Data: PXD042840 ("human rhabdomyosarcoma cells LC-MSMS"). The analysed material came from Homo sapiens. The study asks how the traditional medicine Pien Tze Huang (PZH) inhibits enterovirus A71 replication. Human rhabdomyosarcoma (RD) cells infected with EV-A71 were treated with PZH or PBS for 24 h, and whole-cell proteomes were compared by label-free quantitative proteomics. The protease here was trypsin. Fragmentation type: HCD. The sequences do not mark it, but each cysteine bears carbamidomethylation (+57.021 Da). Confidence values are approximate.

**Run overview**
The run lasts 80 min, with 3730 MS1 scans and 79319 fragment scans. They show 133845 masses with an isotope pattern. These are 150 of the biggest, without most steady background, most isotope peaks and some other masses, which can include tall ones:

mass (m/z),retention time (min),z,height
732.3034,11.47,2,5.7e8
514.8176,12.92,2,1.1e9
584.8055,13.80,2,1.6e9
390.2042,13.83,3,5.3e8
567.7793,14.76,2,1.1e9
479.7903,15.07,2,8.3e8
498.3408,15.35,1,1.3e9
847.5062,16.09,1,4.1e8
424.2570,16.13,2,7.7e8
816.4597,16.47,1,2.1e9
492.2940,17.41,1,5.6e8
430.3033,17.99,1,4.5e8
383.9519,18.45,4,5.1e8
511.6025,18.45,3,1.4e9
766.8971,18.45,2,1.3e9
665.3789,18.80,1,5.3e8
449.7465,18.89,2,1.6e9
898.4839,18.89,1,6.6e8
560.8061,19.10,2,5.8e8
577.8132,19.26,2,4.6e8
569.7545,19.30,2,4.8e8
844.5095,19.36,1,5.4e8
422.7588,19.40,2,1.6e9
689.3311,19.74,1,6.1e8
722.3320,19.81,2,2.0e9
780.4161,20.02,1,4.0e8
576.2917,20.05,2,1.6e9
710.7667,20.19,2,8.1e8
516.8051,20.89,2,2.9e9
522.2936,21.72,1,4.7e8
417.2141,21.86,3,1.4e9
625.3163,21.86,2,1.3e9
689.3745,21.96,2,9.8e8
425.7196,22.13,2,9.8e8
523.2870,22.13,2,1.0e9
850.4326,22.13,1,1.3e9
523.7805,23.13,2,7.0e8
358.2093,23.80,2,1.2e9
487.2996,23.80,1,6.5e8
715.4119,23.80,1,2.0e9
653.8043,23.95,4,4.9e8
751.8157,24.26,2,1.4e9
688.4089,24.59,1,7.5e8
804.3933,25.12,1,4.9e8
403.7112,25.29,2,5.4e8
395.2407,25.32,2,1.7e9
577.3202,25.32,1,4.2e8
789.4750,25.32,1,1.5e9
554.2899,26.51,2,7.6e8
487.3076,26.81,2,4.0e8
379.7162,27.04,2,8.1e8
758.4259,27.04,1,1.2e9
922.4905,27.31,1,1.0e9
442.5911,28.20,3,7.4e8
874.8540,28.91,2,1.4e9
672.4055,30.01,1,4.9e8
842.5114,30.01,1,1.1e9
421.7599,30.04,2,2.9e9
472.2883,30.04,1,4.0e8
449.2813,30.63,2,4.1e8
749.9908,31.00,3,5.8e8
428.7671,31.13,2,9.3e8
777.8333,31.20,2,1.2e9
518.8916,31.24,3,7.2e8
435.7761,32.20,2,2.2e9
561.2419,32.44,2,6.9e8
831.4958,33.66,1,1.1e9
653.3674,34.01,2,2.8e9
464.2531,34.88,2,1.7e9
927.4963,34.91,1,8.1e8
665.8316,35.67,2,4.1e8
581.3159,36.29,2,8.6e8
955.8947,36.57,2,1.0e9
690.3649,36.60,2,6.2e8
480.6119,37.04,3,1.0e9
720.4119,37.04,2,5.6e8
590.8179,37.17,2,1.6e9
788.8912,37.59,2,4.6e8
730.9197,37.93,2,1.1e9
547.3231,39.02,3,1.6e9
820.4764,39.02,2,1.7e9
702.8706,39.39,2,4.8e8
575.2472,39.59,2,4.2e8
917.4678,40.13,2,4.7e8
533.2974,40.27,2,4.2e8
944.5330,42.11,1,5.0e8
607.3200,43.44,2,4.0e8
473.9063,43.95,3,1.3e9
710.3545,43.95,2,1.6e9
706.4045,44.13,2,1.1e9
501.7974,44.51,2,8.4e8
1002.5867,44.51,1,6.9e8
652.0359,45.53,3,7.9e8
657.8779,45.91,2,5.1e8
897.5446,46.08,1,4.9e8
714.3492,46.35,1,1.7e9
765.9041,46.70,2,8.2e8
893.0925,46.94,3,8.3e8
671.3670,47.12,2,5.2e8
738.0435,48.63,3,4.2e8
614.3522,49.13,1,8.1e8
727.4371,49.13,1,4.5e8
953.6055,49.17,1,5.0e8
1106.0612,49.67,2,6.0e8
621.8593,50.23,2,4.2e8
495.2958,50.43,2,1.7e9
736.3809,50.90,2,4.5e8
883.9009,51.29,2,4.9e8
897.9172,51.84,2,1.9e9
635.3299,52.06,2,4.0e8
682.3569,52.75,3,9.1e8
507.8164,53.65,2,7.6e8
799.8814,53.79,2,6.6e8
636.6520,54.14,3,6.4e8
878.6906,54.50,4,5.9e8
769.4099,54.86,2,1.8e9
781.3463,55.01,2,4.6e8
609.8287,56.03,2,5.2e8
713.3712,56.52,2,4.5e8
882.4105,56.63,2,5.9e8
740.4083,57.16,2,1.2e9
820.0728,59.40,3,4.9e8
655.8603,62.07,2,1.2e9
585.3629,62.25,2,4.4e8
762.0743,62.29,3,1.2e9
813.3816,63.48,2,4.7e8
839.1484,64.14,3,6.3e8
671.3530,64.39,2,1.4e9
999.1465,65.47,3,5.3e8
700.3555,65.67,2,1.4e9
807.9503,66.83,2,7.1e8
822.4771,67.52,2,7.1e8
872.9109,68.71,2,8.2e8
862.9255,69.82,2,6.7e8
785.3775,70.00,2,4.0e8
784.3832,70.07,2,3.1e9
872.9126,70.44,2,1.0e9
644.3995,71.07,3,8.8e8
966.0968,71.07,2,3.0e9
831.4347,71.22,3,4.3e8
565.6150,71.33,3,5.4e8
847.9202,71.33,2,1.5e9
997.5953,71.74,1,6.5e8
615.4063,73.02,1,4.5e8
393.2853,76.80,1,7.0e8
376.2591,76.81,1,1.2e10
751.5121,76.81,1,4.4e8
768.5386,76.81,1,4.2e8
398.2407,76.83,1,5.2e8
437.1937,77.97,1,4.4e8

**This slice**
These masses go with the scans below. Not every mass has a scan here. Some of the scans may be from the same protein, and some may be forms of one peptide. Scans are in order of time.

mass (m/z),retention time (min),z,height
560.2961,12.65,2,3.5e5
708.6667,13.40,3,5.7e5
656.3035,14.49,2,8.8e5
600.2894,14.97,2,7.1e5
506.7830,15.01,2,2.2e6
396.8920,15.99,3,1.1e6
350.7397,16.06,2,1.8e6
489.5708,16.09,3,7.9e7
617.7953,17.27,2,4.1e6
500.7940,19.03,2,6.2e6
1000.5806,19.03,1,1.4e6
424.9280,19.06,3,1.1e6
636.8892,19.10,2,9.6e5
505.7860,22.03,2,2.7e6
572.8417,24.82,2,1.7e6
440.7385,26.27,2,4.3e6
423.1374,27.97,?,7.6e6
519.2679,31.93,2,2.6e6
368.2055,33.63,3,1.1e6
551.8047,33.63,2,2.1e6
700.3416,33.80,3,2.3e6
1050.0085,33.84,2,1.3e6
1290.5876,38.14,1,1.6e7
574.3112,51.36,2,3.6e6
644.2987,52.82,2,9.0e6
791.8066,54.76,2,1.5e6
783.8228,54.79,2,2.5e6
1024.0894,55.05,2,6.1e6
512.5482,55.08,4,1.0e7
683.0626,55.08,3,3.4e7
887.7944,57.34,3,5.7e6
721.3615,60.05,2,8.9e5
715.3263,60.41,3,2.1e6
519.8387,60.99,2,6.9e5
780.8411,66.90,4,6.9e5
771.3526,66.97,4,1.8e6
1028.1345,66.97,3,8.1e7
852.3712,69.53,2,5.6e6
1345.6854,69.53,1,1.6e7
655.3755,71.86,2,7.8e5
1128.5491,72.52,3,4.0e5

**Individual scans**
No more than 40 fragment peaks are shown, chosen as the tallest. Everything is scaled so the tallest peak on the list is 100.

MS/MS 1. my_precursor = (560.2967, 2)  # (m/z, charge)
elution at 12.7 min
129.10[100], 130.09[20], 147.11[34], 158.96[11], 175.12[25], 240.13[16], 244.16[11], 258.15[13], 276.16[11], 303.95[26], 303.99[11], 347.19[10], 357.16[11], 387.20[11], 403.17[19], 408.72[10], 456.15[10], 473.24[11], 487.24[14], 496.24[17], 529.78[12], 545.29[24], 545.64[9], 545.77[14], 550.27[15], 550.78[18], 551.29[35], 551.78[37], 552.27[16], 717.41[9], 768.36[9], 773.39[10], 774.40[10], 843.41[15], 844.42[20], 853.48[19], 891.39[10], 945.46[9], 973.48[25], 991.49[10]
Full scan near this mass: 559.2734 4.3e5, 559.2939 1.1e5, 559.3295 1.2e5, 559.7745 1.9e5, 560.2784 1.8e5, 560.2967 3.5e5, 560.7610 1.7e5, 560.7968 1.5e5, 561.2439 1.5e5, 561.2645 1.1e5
ID: RMDKLEAEK
Chance of being right: 95%
Annotated peaks: 129.10 [y1-H2O] | 130.09 [y1-NH3] | 147.11 [y1] | 258.15 [y2-H2O] | 276.16 [y2] | 347.19 [y3] | 387.20 [b6^2] | 403.17 [b3] | 473.24 [y8-H2O^2] | 487.24 [b8^2] | 551.29 [precursor-H2O^2] | 551.78 [precursor-NH3^2] | 717.41 [y6] | 773.39 [b6] | 844.42 [b7] | 945.46 [y8-H2O] | 973.48 [b8]

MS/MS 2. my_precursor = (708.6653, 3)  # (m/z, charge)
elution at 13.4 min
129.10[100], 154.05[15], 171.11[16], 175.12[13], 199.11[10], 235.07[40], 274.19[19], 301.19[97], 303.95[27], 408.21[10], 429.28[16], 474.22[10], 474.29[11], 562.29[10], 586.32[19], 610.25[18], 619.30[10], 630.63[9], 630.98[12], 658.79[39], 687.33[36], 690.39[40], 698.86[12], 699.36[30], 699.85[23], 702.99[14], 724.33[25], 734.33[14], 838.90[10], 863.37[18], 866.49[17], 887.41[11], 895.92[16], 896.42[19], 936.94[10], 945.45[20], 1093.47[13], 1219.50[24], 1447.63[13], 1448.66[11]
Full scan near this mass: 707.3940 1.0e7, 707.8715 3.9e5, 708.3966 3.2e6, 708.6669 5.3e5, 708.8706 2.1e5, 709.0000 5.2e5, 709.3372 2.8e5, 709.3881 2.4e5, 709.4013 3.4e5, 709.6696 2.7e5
ID: SM(+15.99)VNTKPEKTEEDSEEVR
Chance of being right: 99%
Annotated peaks: 175.12 [y1] | 235.07 [b2] | 274.19 [y2] | 619.30 [y5] | 687.33 [precursor-CH4SO^3] | 702.99 [precursor-NH3^3] | 724.33 [y12^2] | 734.33 [y6] | 838.90 [y14^2] | 863.37 [y7] | 887.41 [y15-NH3^2] | 895.92 [y15^2] | 896.42 [y15^2 13C] | 936.94 [y16-NH3^2] | 945.45 [y16^2] | 1093.47 [y9] | 1447.63 [y12]

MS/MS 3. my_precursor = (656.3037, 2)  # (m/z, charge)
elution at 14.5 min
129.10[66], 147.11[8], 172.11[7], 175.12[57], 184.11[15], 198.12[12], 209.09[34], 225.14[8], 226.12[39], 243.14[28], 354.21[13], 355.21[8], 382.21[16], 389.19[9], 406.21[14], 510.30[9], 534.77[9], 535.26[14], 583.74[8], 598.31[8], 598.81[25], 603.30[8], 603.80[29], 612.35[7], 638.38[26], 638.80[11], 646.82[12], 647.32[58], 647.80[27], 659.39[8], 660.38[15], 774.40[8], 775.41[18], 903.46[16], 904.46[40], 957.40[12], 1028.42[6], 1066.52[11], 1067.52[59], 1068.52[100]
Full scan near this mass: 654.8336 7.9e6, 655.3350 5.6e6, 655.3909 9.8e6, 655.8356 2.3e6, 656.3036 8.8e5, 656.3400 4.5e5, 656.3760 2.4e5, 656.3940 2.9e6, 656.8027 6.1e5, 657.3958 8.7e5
ID: QAGEVTYADAHK with a sodium ion in place of a proton (+21.982 Da) (unlocalised)
Chance of being right: 40%
Runners-up: anything else, probability 60%
Annotated peaks: 129.10 [y1-H2O] | 147.11 [y1] | 172.11 [a2] | 355.21 [y3] | 904.46 [y8] | 957.40 [b9] | 1028.42 [b10]

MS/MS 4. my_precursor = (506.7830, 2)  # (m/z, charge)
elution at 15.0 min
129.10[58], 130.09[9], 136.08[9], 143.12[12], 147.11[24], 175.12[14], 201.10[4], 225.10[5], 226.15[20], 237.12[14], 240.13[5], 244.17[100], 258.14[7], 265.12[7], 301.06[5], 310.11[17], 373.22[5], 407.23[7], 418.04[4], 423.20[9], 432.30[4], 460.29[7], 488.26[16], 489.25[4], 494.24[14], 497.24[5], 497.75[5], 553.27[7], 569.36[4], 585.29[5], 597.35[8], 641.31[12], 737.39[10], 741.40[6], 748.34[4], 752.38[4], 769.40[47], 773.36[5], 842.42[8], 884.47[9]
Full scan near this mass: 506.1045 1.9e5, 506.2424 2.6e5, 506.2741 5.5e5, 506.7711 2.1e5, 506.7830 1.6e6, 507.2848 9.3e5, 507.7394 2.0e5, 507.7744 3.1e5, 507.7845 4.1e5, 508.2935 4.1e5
ID: KFAIHGDPK
Chance of being right: 99%
Annotated peaks: 129.10 [y1-H2O] | 130.09 [y1-NH3] | 147.11 [y1] | 226.15 [y2-H2O] | 244.17 [y2] | 310.11 [internal-HGD] | 423.20 [internal-IHGD] | 432.30 [a4] | 460.29 [b4] | 553.27 [y5] | 569.36 [a5] | 597.35 [b5] | 737.39 [y7] | 752.38 [b7-NH3] | 769.40 [b7] | 884.47 [y8]

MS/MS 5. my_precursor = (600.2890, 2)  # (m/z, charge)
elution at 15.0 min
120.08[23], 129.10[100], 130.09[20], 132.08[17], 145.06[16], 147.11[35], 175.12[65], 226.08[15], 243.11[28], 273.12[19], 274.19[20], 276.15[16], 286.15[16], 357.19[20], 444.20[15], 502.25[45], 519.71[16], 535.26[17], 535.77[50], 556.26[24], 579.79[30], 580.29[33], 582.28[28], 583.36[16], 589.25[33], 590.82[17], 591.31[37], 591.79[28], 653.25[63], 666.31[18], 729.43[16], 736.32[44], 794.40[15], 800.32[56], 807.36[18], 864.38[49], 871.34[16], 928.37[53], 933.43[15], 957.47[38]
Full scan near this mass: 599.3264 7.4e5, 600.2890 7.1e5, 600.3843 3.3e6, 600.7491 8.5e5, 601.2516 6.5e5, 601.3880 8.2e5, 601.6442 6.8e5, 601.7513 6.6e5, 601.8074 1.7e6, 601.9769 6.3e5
ID: EFEKDEKPR plus a sodium ion in place of a proton (+21.982 Da), site not determined
Chance of being right: 90%
Annotated peaks: 120.08 [imm. F] | 175.12 [y1] | 276.15 [y4^2] | 535.77 [y8^2] | 666.31 [y5] | 794.40 [y6] | 800.32 [b6]

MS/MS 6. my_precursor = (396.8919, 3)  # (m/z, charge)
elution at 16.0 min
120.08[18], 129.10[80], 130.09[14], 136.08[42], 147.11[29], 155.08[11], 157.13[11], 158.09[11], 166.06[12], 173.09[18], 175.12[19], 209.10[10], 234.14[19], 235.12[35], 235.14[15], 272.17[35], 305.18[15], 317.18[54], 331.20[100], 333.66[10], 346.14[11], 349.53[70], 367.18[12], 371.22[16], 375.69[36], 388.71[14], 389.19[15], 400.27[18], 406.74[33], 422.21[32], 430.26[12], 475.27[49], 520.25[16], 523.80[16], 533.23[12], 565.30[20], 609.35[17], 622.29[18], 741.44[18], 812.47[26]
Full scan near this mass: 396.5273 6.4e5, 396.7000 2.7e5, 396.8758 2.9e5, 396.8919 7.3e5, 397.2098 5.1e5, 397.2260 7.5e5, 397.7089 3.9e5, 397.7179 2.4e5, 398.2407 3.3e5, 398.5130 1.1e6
ID: AAPHAGANVKPR
Chance of being right: 99%
Annotated peaks: 158.09 [y1-NH3] | 175.12 [y1] | 272.17 [y2] | 317.18 [y9^3] | 349.53 [y10^3] | 371.22 [y7^2] | 400.27 [y3] | 406.74 [y8^2] | 475.27 [y9^2] | 523.80 [y10^2] | 741.44 [y7] | 812.47 [y8]

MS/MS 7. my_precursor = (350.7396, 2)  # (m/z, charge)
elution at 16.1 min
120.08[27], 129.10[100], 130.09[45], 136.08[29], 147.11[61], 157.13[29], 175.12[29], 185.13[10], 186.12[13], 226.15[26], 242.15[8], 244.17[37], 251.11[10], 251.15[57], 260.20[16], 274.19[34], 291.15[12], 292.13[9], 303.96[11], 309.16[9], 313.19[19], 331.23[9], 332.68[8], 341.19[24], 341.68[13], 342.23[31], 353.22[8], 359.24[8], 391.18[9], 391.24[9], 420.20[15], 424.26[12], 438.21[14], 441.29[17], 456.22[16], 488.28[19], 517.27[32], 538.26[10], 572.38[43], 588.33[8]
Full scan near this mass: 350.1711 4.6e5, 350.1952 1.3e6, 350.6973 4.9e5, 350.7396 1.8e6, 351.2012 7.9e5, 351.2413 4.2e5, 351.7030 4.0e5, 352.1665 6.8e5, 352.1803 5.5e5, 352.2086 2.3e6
ID: KGLAAIK
Chance of being right: 99%
Annotated peaks: 129.10 [y1-H2O] | 130.09 [y1-NH3] | 147.11 [y1] | 186.12 [b2] | 242.15 [internal-GLA] | 260.20 [y2] | 313.19 [internal-GLAA] | 331.23 [y3] | 342.23 [precursor-NH3^2] | 353.22 [b4-NH3] | 424.26 [b5-NH3] | 441.29 [b5] | 572.38 [y6]

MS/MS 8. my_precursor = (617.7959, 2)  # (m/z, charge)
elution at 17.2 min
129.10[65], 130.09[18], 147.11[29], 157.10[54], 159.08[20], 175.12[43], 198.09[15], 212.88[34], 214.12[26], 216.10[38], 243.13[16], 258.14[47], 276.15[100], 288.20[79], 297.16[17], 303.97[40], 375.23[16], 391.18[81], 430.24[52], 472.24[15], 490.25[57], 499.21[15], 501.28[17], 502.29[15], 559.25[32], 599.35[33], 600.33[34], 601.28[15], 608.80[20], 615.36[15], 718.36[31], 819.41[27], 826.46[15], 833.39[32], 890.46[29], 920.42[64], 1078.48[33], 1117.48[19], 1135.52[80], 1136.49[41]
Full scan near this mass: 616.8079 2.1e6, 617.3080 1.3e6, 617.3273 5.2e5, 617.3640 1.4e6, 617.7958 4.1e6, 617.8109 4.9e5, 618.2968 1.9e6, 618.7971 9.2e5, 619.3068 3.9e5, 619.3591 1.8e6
ID: VGGTSDVEVN(+0.98)EK
Chance of being right: 99%
Annotated peaks: 129.10 [a2] | 130.09 [y1-NH3] | 147.11 [y1] | 157.10 [b2] | 159.08 [internal-GT] | 198.09 [internal-GGT-H2O] | 214.12 [b3] | 216.10 [internal-GGT] | 258.14 [y2-H2O] | 276.15 [y2] | 297.16 [b4-H2O] | 391.18 [y3] | 472.24 [y4-H2O] | 490.25 [y4] | 499.21 [b6-H2O] | 559.25 [y11-H2O^2] | 601.28 [y5-H2O] | 718.36 [y6] | 833.39 [y7] | 920.42 [y8] | 1078.48 [y10] | 1135.52 [y11]

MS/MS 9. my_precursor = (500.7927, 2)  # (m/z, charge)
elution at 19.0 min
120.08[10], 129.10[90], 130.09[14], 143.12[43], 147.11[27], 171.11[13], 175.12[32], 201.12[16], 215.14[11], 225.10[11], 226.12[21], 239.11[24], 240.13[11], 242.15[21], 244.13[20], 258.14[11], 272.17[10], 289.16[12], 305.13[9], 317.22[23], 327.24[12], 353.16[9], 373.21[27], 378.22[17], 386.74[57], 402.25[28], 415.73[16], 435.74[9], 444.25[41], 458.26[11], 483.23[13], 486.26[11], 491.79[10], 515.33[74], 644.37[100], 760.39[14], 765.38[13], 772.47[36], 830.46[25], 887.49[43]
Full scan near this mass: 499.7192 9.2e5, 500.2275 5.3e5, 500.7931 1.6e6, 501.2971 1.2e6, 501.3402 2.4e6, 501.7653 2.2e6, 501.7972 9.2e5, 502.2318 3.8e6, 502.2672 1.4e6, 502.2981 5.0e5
ID: IDKELINR
Chance of being right: 90%
Annotated peaks: 175.12 [y1] | 201.12 [a2] | 240.13 [internal-KE-H2O] | 244.13 [internal-DK] | 258.14 [internal-KE] | 289.16 [y2] | 378.22 [y6-NH3^2] | 386.74 [y6^2] | 402.25 [y3] | 435.74 [y7-NH3^2] | 444.25 [y7^2] | 458.26 [a4] | 486.26 [b4] | 491.79 [precursor-H2O^2] | 515.33 [y4] | 644.37 [y5] | 772.47 [y6] | 887.49 [y7]

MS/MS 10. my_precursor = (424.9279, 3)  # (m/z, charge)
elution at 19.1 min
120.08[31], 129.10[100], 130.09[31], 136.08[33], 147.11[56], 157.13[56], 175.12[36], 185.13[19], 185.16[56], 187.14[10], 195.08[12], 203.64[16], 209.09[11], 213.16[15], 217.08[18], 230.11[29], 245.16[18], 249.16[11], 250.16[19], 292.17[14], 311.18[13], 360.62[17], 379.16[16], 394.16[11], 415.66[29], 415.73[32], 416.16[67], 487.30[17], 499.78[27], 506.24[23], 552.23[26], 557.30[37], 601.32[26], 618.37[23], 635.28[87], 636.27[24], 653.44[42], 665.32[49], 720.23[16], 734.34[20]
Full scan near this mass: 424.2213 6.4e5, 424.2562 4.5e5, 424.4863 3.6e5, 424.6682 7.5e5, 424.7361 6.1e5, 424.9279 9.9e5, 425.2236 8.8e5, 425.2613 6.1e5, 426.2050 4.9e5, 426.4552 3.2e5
ID: TQVYKPPALKK
Chance of being right: 90%
Annotated peaks: 129.10 [y1-H2O] | 130.09 [y1-NH3] | 136.08 [imm. Y] | 147.11 [y1] | 230.11 [b2] | 499.78 [b9^2] | 653.44 [y6]

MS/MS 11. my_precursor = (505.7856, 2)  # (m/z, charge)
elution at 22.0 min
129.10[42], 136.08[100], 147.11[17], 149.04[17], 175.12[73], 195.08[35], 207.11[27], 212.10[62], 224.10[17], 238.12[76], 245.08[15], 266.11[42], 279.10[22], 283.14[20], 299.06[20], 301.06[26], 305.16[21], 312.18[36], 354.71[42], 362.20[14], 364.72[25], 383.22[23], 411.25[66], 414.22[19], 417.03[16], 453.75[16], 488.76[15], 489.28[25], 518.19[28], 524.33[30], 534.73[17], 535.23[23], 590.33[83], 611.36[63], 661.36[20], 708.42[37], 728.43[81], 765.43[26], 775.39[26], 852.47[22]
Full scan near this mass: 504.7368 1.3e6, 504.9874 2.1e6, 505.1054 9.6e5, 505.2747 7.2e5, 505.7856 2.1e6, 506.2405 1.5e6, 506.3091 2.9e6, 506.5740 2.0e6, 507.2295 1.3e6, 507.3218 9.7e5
ID: NPAPGVLTNK
Chance of being right: 90%
Annotated peaks: 129.10 [y1-H2O] | 147.11 [y1] | 195.08 [b2-NH3] | 212.10 [b2] | 266.11 [b3-NH3] | 283.14 [b3] | 362.20 [y3] | 364.72 [y7^2] | 728.43 [y7]
Likely co-fragmented peptide: QEYDESGPSIVHR/3 at m/z 506.24, with 175.12 [y1] | 312.18 [y2] | 411.25 [y3] | 524.33 [y4] | 611.36 [y5] | 708.42 [y6] | 765.43 [y7] | 852.47 [y8]

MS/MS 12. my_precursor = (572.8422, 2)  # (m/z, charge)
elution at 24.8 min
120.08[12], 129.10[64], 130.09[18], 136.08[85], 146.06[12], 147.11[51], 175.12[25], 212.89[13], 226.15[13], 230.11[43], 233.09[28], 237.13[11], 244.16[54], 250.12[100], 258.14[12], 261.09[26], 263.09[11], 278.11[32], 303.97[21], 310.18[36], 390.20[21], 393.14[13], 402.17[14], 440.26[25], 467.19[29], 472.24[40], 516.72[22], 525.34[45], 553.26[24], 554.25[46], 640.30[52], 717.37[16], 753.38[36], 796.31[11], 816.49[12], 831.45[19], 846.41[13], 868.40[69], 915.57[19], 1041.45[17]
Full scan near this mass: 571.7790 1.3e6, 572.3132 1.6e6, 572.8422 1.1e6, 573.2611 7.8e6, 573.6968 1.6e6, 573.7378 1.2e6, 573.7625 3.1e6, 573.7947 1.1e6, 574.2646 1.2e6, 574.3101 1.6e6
Compared with scan 10, this peptide measures about 128.09 Da lighter. The peaks in common include scan 10's b2 and y1. Shifted by that mass: that scan's y6 to 525.34 (y5 here).
ID: TQVYKPPALK
Chance of being right: 90%
Annotated peaks: 129.10 [y1-H2O] | 130.09 [y1-NH3] | 136.08 [imm. Y] | 147.11 [y1] | 230.11 [b2] | 525.34 [y5] | 816.49 [y7] | 915.57 [y8]

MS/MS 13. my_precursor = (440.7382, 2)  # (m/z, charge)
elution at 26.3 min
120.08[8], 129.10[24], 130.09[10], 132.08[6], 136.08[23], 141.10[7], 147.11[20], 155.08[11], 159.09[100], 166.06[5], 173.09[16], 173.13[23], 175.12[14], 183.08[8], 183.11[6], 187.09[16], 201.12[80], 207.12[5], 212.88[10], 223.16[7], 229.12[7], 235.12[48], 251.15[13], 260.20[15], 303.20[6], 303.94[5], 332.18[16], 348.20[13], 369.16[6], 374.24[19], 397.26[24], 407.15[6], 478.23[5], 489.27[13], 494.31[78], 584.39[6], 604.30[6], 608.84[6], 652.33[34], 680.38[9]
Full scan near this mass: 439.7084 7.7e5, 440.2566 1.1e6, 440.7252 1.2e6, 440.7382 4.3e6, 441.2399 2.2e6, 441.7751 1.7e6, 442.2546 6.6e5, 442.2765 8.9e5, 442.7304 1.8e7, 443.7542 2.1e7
ID: EAWPHIK
Chance of being right: 99%
Annotated peaks: 129.10 [y1-H2O] | 130.09 [y1-NH3] | 147.11 [y1] | 159.09 [imm. W] | 173.09 [a2] | 183.08 [b2-H2O] | 207.12 [internal-PH-CO] | 223.16 [internal-HI-CO] | 235.12 [internal-PH] | 251.15 [internal-HI] | 260.20 [y2] | 332.18 [y5-NH3^2] | 348.20 [internal-PHI] | 369.16 [b3-H2O] | 397.26 [y3] | 494.31 [y4] | 680.38 [y5]

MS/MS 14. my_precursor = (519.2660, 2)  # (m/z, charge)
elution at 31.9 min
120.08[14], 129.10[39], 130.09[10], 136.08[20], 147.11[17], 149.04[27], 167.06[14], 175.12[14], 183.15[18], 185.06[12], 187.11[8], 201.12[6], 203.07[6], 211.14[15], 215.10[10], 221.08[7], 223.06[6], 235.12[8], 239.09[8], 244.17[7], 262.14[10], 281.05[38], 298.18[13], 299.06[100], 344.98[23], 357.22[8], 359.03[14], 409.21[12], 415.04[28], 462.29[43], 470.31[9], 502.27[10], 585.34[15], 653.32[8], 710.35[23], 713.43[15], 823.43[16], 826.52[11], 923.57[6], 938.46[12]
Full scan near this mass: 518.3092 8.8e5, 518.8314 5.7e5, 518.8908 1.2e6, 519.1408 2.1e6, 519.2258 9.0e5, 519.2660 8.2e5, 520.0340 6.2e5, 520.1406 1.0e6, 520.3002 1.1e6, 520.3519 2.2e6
ID: VDLGSEVYR
Chance of being right: 99%
Annotated peaks: 136.08 [imm. Y] | 175.12 [y1] | 187.11 [a2] | 215.10 [b2] | 653.32 [y5] | 710.35 [y6] | 823.43 [y7] | 938.46 [y8]
Likely co-fragmented peptide: IPLKDVVPR/2 at m/z 518.83, with 211.14 [b2] | 470.31 [y4] | 585.34 [y5] | 713.43 [y6] | 826.52 [y7] | 923.57 [y8]

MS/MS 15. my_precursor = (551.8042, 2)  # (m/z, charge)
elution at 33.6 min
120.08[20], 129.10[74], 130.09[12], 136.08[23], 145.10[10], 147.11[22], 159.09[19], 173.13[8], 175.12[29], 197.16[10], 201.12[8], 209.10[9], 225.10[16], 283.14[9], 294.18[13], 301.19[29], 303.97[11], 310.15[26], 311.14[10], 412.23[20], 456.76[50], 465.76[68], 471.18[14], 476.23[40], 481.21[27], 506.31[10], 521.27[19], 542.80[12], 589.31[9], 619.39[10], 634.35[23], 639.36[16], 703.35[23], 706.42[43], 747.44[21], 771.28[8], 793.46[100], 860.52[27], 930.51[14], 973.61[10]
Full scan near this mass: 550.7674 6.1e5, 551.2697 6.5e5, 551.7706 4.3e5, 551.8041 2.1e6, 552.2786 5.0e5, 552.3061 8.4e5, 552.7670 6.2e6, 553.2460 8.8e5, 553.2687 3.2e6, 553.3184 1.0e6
ID: TAHSSLALFR
Chance of being right: 99%
Annotated peaks: 120.08 [imm. F] | 145.10 [a2] | 173.13 [internal-SL-CO] | 175.12 [y1] | 201.12 [internal-SL] | 209.10 [internal-AH] | 225.10 [internal-HS] | 310.15 [b3] | 456.76 [y8-H2O^2] | 465.76 [y8^2] | 506.31 [y4] | 542.80 [precursor-H2O^2] | 619.39 [y5] | 706.42 [y6] | 793.46 [y7] | 930.51 [y8]

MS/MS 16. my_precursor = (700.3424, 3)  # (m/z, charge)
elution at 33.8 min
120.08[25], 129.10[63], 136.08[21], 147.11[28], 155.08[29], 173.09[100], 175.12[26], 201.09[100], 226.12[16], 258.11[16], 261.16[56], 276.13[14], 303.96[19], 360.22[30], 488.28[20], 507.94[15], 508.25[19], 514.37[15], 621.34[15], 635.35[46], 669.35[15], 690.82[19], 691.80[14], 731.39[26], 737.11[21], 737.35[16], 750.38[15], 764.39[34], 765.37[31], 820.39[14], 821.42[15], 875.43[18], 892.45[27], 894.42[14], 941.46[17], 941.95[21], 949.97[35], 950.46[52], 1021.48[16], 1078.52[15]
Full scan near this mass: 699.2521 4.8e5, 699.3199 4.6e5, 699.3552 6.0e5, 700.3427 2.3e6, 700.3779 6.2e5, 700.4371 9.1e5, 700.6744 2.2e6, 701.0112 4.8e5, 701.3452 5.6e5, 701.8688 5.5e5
ID: AELEQHLEQEQEFQVNK
Chance of being right: 99%
Annotated peaks: 120.08 [imm. F] | 129.10 [y1-H2O] | 147.11 [y1] | 173.09 [a2] | 201.09 [b2] | 258.11 [internal-EQ] | 261.16 [y2] | 276.13 [internal-FQ] | 360.22 [y3] | 488.28 [y4] | 508.25 [internal-LEQH] | 635.35 [y5] | 764.39 [y6] | 820.39 [y13-NH3^2] | 821.42 [b7] | 875.43 [y7-NH3] | 892.45 [y7] | 941.46 [y15-NH3^2] | 949.97 [y15^2] | 950.46 [b8] | 1021.48 [y8] | 1078.52 [b9]

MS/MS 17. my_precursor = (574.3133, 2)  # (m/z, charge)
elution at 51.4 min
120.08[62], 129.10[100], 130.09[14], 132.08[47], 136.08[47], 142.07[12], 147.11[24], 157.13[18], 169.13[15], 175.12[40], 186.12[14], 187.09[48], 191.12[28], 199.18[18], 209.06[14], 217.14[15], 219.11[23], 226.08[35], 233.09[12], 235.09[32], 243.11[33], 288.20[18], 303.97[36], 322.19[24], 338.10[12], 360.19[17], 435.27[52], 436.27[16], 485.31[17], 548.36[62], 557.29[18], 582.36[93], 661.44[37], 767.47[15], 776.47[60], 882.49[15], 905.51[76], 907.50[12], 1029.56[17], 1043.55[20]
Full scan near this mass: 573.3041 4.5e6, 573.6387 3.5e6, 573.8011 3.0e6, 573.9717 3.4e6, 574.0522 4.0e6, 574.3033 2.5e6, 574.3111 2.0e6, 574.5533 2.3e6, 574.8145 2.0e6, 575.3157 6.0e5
ID: NQEDIILFR
Chance of being right: 99%
Annotated peaks: 120.08 [imm. F] | 175.12 [y1] | 226.08 [b2-NH3] | 243.11 [b2] | 322.19 [y2] | 435.27 [y3] | 548.36 [y4] | 661.44 [y5] | 776.47 [y6] | 905.51 [y7]

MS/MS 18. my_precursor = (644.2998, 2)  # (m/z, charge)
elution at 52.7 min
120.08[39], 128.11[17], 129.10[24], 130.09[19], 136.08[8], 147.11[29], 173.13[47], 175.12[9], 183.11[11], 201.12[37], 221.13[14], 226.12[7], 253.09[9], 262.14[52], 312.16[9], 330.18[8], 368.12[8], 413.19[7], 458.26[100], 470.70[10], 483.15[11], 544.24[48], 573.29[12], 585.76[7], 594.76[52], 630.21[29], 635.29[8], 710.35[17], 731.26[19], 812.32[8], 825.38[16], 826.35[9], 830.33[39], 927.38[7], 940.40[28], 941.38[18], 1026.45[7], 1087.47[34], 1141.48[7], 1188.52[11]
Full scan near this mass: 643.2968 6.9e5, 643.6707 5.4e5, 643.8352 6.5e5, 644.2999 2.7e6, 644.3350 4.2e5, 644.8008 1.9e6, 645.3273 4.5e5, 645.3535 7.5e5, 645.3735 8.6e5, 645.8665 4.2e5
ID: FDSLWDYDVK
Chance of being right: 60%
Runners-up: anything else, probability 40%
Annotated peaks: 120.08 [imm. F] | 129.10 [y1-H2O] | 130.09 [y1-NH3] | 136.08 [imm. Y] | 147.11 [y1] | 413.19 [y6^2] | 635.29 [precursor-H2O^2] | 825.38 [y6] | 927.38 [b7] | 1141.48 [b9]

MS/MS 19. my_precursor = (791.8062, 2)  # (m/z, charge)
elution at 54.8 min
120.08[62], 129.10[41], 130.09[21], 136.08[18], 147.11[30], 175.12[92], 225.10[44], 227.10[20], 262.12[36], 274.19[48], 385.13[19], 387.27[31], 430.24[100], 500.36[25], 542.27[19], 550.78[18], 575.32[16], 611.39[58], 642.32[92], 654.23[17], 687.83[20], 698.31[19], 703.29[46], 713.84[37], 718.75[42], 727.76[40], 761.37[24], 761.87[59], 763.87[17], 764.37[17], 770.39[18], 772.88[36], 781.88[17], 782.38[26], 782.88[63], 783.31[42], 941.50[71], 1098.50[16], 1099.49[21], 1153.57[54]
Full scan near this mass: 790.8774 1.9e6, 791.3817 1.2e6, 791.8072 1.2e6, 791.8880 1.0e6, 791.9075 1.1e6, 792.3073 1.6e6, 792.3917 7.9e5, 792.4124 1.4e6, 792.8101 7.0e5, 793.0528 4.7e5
ID: FNADEFEDMVAEK with a calcium ion in place of two protons (+37.947 Da) (unlocalised)
Chance of being right: 40%
Runners-up: anything else, probability 60%
Annotated peaks: 120.08 [imm. F] | 129.10 [y1-H2O] | 130.09 [y1-NH3] | 147.11 [y1] | 262.12 [b2] | 783.31 [precursor-NH3^2]

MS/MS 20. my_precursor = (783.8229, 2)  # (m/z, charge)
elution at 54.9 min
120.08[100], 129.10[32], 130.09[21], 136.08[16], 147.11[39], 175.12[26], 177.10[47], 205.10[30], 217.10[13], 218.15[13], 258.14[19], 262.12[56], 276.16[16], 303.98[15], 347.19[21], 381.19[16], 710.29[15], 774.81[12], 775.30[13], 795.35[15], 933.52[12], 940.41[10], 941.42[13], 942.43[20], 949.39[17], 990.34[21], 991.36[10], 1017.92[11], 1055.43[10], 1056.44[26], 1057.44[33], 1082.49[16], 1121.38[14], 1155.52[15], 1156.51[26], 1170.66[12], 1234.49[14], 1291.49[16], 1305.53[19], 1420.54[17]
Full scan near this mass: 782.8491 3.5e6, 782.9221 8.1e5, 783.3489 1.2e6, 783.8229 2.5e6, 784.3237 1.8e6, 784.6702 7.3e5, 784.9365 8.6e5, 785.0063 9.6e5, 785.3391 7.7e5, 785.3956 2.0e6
ID: FNADEFEDMVAEK, carrying a sodium ion in place of a proton (+21.982 Da) at an undetermined site
Chance of being right: 90%
Annotated peaks: 120.08 [imm. F] | 129.10 [y1-H2O] | 130.09 [y1-NH3] | 147.11 [y1] | 258.14 [y2-H2O] | 262.12 [b2] | 276.16 [y2] | 347.19 [y3] | 710.29 [y12^2] | 774.81 [precursor-H2O^2] | 775.30 [precursor-NH3^2] | 990.34 [b8] | 1121.38 [b9] | 1234.49 [y10] | 1291.49 [b11] | 1305.53 [y11] | 1420.54 [b12]

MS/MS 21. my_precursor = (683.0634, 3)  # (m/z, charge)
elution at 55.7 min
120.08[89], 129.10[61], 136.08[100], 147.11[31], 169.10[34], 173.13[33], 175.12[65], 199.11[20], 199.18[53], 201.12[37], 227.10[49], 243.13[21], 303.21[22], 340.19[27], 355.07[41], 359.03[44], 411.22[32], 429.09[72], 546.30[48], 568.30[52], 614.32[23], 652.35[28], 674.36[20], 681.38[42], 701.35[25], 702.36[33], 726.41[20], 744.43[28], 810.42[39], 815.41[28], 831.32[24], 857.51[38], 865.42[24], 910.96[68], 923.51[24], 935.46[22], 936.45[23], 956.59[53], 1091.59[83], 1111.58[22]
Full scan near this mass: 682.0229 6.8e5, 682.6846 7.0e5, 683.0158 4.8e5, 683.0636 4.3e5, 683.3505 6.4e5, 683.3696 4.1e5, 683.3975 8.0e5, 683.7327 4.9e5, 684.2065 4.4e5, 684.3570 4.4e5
ID: KISSIQSIVPALEIANAHR
Chance of being right: 90%
Annotated peaks: 175.12 [y1] | 411.22 [internal-PALE] | 546.30 [y10^2] | 568.30 [y5] | 681.38 [y6] | 726.41 [b7-H2O] | 744.43 [b7] | 810.42 [y7] | 857.51 [b8] | 923.51 [y8] | 956.59 [b9] | 1091.59 [y10]

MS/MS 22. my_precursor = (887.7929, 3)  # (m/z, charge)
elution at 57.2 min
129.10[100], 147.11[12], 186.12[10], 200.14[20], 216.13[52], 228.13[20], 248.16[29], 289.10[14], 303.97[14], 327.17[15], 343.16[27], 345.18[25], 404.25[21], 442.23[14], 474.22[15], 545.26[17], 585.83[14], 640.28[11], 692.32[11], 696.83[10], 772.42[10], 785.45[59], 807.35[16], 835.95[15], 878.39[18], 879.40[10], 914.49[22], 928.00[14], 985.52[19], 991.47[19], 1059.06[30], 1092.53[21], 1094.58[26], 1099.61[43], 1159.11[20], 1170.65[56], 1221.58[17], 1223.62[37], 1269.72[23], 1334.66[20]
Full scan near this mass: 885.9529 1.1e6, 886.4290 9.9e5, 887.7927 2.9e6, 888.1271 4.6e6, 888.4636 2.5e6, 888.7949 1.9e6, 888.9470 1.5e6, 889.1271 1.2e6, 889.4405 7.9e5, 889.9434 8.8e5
ID: SKEEAFDAICQLVAGKEPANVGVTK
Chance of being right: 99%
Annotated peaks: 129.10 [y1-H2O] | 147.11 [y1] | 186.12 [internal-GK] | 216.13 [b2] | 228.13 [internal-VAG] | 248.16 [y2] | 289.10 [internal-CQ] | 327.17 [b3-H2O] | 345.18 [b3] | 404.25 [y4] | 474.22 [b4] | 545.26 [b5] | 585.83 [y12^2] | 640.28 [b11^2] | 696.83 [b12^2] | 785.45 [y8] | 807.35 [b7] | 835.95 [y16^2] | 878.39 [b8] | 914.49 [y9] | 928.00 [y18^2] | 985.52 [y19^2] | 991.47 [b9] | 1059.06 [y20^2] | 1094.58 [y21^2] | 1099.61 [y11] | 1159.11 [y22^2] | 1170.65 [y12] | 1223.62 [y23^2] | 1269.72 [y13]

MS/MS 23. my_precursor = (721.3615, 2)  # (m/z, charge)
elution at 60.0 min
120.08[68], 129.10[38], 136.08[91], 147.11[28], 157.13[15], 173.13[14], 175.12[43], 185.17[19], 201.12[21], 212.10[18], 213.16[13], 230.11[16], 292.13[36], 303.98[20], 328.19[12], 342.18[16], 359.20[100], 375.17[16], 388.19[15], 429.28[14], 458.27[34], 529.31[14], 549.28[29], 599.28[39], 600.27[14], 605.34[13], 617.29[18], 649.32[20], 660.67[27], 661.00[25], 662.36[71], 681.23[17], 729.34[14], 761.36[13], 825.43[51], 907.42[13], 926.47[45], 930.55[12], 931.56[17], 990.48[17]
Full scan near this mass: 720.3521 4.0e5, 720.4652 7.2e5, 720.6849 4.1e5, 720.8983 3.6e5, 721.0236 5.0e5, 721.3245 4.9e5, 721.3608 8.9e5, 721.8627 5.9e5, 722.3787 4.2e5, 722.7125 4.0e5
ID: (-17.03)-QIYQTYGFVPSR
Chance of being right: 99%
Annotated peaks: 120.08 [imm. F] | 136.08 [imm. Y] | 175.12 [y1] | 212.10 [internal-QT-H2O] | 230.11 [internal-QT] | 292.13 [internal-YQ] | 342.18 [y3-NH3] | 359.20 [y3] | 388.19 [b3] | 458.27 [y4] | 599.28 [b5-H2O] | 605.34 [y5] | 617.29 [b5] | 662.36 [y6] | 825.43 [y7] | 926.47 [y8]

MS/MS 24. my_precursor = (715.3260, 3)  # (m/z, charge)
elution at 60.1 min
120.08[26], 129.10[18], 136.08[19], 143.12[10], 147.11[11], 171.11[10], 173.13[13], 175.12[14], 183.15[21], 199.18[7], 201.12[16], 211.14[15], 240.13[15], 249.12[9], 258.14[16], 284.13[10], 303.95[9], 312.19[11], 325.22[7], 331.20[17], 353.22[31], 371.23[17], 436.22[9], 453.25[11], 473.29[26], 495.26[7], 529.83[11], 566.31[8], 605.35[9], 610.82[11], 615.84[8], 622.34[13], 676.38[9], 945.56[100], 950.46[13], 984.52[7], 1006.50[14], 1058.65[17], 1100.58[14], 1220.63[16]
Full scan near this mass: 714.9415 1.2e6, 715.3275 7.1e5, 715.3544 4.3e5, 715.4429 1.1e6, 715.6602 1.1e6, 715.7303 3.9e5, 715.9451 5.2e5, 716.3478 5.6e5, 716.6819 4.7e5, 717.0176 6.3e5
ID: ESMSTVPADFETDESVLMR
Chance of being right: 60%
Runners-up: anything else, probability 40%
Annotated peaks: 120.08 [imm. F] | 175.12 [y1] | 605.35 [y5] | 950.46 [y8]

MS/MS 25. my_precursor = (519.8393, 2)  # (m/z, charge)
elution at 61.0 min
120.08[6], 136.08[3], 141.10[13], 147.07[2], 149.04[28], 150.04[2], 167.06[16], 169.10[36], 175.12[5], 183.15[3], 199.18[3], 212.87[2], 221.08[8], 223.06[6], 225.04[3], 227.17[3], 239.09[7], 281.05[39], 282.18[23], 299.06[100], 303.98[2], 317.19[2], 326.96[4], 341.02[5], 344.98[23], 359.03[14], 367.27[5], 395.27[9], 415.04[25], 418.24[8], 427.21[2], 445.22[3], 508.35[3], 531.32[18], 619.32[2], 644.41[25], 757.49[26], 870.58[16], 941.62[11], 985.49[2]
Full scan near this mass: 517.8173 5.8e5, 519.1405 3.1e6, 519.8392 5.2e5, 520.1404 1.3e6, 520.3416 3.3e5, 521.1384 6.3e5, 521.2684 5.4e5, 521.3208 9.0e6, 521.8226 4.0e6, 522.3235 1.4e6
ID: LPALLALTAR
Chance of being right: 85%
Runners-up: anything else, probability 15%
Annotated peaks: 175.12 [y1] | 183.15 [a2] | 282.18 [b3] | 367.27 [a4] | 395.27 [b4] | 508.35 [b5] | 531.32 [y5] | 644.41 [y6] | 757.49 [y7]

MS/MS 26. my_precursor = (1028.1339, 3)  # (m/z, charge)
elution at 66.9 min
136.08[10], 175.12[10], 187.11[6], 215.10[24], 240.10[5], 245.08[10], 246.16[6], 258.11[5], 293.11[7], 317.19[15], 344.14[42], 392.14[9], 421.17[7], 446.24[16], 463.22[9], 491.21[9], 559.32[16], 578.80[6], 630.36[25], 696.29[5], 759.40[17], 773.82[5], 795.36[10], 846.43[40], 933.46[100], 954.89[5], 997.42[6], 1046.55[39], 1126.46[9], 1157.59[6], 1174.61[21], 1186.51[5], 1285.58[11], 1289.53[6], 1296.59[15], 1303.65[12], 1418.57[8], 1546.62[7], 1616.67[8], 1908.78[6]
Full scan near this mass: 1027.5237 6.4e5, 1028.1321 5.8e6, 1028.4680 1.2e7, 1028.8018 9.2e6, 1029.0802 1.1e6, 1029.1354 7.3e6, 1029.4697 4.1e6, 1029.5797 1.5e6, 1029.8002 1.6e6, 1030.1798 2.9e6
ID: VDEFPLCGHMVSDEYEQLSSEALEAAR
Chance of being right: 99%
Annotated peaks: 136.08 [imm. Y] | 175.12 [y1] | 187.11 [a2] | 215.10 [b2] | 240.10 [internal-EQ-H2O] | 245.08 [internal-DE] | 246.16 [y2] | 258.11 [internal-EQ] | 293.11 [internal-EY] | 317.19 [y3] | 344.14 [b3] | 392.14 [internal-DEF] | 421.17 [internal-YEQ] | 446.24 [y4] | 463.22 [a4] | 491.21 [b4] | 559.32 [y5] | 578.80 [y11-H2O^2] | 630.36 [y6] | 696.29 [internal-PLCGHM] | 759.40 [y7] | 846.43 [y8] | 933.46 [y9] | 954.89 [b16^2] | 1046.55 [y10] | 1157.59 [y11-NH3] | 1174.61 [y11] | 1186.51 [b10] | 1285.58 [b11] | 1296.59 [y23^2] | 1303.65 [y12] | 1616.67 [b14] | 1908.78 [b16]

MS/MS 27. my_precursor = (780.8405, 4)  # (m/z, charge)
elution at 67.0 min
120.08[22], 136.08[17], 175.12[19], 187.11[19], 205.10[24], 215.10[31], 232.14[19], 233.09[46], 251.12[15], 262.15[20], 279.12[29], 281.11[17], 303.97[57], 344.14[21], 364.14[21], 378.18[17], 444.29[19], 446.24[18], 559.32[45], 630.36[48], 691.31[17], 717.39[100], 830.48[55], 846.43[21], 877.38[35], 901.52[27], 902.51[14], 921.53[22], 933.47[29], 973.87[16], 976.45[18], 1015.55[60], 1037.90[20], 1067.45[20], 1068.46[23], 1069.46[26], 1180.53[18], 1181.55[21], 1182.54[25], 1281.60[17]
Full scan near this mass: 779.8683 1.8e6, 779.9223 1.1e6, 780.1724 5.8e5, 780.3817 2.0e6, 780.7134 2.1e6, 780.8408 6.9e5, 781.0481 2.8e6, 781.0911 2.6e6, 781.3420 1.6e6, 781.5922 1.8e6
ID: VDEFPLCGHMVSDEYEQLSSEALEAAR and a potassium ion in place of a proton (+37.956 Da), position not fixed by the fragments
Chance of being right: 40%
Runners-up: anything else, probability 60%
Annotated peaks: 120.08 [imm. F] | 136.08 [imm. Y] | 175.12 [y1] | 187.11 [a2] | 215.10 [b2] | 344.14 [b3] | 446.24 [y4] | 559.32 [y5] | 630.36 [y6] | 846.43 [y8] | 877.38 [y23^3] | 933.47 [y9] | 973.87 [b16^2] | 1037.90 [b17^2]

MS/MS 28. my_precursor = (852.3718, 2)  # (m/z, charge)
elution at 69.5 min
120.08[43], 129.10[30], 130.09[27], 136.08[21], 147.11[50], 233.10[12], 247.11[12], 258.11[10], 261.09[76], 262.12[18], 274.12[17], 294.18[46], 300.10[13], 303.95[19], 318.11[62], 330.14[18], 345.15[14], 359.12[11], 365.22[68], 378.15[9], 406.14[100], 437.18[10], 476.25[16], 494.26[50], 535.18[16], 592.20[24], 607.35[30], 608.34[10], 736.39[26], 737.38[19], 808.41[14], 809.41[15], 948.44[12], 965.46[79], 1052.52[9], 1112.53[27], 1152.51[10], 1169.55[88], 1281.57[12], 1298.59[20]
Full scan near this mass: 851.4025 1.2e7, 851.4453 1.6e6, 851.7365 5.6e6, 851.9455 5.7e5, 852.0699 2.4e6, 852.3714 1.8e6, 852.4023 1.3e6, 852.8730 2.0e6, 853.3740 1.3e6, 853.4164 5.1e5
ID: (-17.03)-QYMEGFNDELEAFK
Chance of being right: 99%
Annotated peaks: 120.08 [imm. F] | 129.10 [y1-H2O] | 130.09 [y1-NH3] | 136.08 [imm. Y] | 147.11 [y1] | 233.10 [internal-ME-CO] | 247.11 [a2] | 261.09 [internal-ME] | 262.12 [internal-FN] | 294.18 [y2] | 300.10 [internal-MEG-H2O] | 318.11 [internal-MEG] | 359.12 [internal-NDE] | 365.22 [y3] | 378.15 [a3] | 406.14 [b3] | 476.25 [y4-H2O] | 494.26 [y4] | 535.18 [b4] | 592.20 [b5] | 607.35 [y5] | 736.39 [y6] | 948.44 [y8-NH3] | 965.46 [y8] | 1112.53 [y9] | 1152.51 [y10-NH3] | 1169.55 [y10] | 1281.57 [y11-NH3] | 1298.59 [y11]

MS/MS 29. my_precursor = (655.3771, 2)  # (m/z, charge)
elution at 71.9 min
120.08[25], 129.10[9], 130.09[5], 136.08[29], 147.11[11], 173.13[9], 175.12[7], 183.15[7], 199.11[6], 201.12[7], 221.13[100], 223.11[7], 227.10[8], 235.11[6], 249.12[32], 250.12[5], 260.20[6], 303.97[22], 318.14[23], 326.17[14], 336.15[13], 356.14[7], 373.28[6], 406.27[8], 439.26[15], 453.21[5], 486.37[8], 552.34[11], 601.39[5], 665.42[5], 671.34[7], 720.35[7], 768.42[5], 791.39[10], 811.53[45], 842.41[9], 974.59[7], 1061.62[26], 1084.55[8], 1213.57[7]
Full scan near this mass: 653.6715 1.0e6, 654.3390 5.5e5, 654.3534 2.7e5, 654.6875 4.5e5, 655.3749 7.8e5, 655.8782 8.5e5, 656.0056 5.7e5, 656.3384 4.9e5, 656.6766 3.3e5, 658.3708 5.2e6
ID: TFSYPLDLLLK
Chance of being right: 99%
Annotated peaks: 120.08 [imm. F] | 129.10 [y1-H2O] | 130.09 [y1-NH3] | 136.08 [imm. Y] | 147.11 [y1] | 221.13 [a2] | 235.11 [internal-FS] | 249.12 [b2] | 260.20 [y2] | 318.14 [b3-H2O] | 326.17 [internal-PLD] | 336.15 [b3] | 373.28 [y3] | 406.27 [y7^2] | 439.26 [internal-PLDL] | 486.37 [y4] | 552.34 [internal-PLDLL] | 601.39 [y5] | 665.42 [internal-PLDLLL] | 811.53 [y7] | 974.59 [y8] | 1061.62 [y9]

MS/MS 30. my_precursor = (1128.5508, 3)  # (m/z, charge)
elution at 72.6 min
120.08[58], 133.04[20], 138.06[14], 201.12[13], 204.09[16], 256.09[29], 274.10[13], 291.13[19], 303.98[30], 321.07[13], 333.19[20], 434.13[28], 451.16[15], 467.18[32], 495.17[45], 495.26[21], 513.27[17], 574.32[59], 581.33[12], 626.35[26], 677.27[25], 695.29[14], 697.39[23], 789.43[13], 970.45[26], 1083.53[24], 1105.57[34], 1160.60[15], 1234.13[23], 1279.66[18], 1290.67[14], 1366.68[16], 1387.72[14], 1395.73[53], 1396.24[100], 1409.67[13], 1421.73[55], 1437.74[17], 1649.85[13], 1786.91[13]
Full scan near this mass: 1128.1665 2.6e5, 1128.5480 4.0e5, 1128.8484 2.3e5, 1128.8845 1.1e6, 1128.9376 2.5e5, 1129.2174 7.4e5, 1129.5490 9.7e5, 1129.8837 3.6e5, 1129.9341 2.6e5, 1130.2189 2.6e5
ID: DSACCPLLEQPNIVHDLPAAVLSYCQVWK
Chance of being right: 90%
Annotated peaks: 133.04 [imm. C(cam)] | 256.09 [b3-H2O] | 274.10 [b3] | 333.19 [y2] | 434.13 [b4] | 581.33 [internal-PLLEQ] | 970.45 [y7] | 1083.53 [y8] | 1105.57 [y19^2] | 1160.60 [y20-H2O^2] | 1234.13 [y21^2] | 1290.67 [y22^2] | 1395.73 [y24^2] | 1396.24 [y24^2 13C] | 1421.73 [y12] | 1649.85 [y14] | 1786.91 [y15]

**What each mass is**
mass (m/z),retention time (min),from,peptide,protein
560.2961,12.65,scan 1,RMDKLEAEK,CCDC6
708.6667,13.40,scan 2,SM(+15.99)VNTKPEKTEEDSEEVR,CDC37
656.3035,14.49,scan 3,QAGEVTYADAHK + a sodium ion in place of a proton (+21.982 Da) (site open) (only a guess),"SRSF4 (or a close relative), if the peptide is right"
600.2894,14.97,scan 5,EFEKDEKPR with a sodium ion in place of a proton (+21.982 Da); the site is not settled,FKBP7
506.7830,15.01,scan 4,KFAIHGDPK,TPPP3
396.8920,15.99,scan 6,AAPHAGANVKPR,ZC2HC1A
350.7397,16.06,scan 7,KGLAAIK,GART
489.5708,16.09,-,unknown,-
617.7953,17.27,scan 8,VGGTSDVEVN(+0.98)EK,HSPD1
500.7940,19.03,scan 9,IDKELINR,-
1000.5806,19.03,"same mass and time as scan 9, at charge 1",IDKELINR,-
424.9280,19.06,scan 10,TQVYKPPALKK,ZC2HC1A
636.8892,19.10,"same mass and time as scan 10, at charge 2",TQVYKPPALKK,ZC2HC1A
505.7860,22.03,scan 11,NPAPGVLTNK,ZC2HC1A
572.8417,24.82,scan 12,TQVYKPPALK,ZC2HC1A
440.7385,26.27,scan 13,EAWPHIK,PGD
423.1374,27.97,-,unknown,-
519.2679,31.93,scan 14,VDLGSEVYR,PDLIM4
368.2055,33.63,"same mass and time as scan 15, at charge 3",TAHSSLALFR,SPRYD4
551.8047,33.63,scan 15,TAHSSLALFR,SPRYD4
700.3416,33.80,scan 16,AELEQHLEQEQEFQVNK,CCDC6
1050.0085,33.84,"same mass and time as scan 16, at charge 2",AELEQHLEQEQEFQVNK,CCDC6
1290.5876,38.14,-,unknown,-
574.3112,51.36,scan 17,NQEDIILFR,UPF3B
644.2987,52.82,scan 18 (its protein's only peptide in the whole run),FDSLWDYDVK (uncertain),"ZNF677, if the peptide is right (rests on one peptide)"
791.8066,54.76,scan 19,FNADEFEDMVAEK with a calcium ion in place of two protons (+37.947 Da) (unlocalised) (only a guess),"RPL10, if the peptide is right"
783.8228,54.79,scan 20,FNADEFEDMVAEK + a sodium ion in place of a proton (+21.982 Da) (site open),RPL10
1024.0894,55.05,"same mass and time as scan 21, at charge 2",KISSIQSIVPALEIANAHR,HSPD1
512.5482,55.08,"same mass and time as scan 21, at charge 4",KISSIQSIVPALEIANAHR,HSPD1
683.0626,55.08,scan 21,KISSIQSIVPALEIANAHR,HSPD1
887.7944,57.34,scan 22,SKEEAFDAICQLVAGKEPANVGVTK,TPPP3
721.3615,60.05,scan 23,(-17.03)-QIYQTYGFVPSR,HSPA13
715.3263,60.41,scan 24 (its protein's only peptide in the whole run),ESMSTVPADFETDESVLMR (uncertain),"SLBP, if the peptide is right (rests on one peptide)"
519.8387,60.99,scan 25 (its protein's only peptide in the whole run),LPALLALTAR,KCNH2 (rests on one peptide)
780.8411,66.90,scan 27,VDEFPLCGHMVSDEYEQLSSEALEAAR with a potassium ion in place of a proton (+37.956 Da); the site is not settled (only a guess),"RPL10, if the peptide is right"
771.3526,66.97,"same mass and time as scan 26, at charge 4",VDEFPLCGHMVSDEYEQLSSEALEAAR,RPL10
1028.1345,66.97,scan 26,VDEFPLCGHMVSDEYEQLSSEALEAAR,RPL10
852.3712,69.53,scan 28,(-17.03)-QYMEGFNDELEAFK,CDC37
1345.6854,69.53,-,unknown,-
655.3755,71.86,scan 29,TFSYPLDLLLK,TRAPPC4
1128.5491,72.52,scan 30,DSACCPLLEQPNIVHDLPAAVLSYCQVWK,PSMG1

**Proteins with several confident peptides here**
- Scans 1 and 16: 2 peptides of Coiled-coil domain-containing protein 6 (CCDC6, Q16204). These scans cover residues 157-173 and 220-228 of its 474 residues.
- Scans 2 and 28: 2 peptides of Hsp90 co-chaperone Cdc37 (CDC37, Q16543). These scans cover residues 127-144 and 247-260 of its 378 residues.
- Scans 4 and 22: 2 peptides of Tubulin polymerization-promoting protein family member 3 (TPPP3, Q9BW30). These scans cover residues 16-24 and 91-115 of its 176 residues.
- Scans 6, 10, 11 and 12: 4 peptides of Zinc finger C2HC domain-containing protein 1A (ZC2HC1A, Q96GY0). These scans cover residues 166-176, 230-241 and 251-260 of its 325 residues.
- Scans 8 and 21: 2 peptides of 60 kDa heat shock protein, mitochondrial (HSPD1, P10809). These scans cover residues 250-268 and 406-417 of its 573 residues.
- Scans 20 and 26: 2 peptides of Large ribosomal subunit protein uL16 (RPL10, P27635). These scans cover residues 43-69 and 176-188 of its 214 residues. Scans 19 and 27 may belong here too.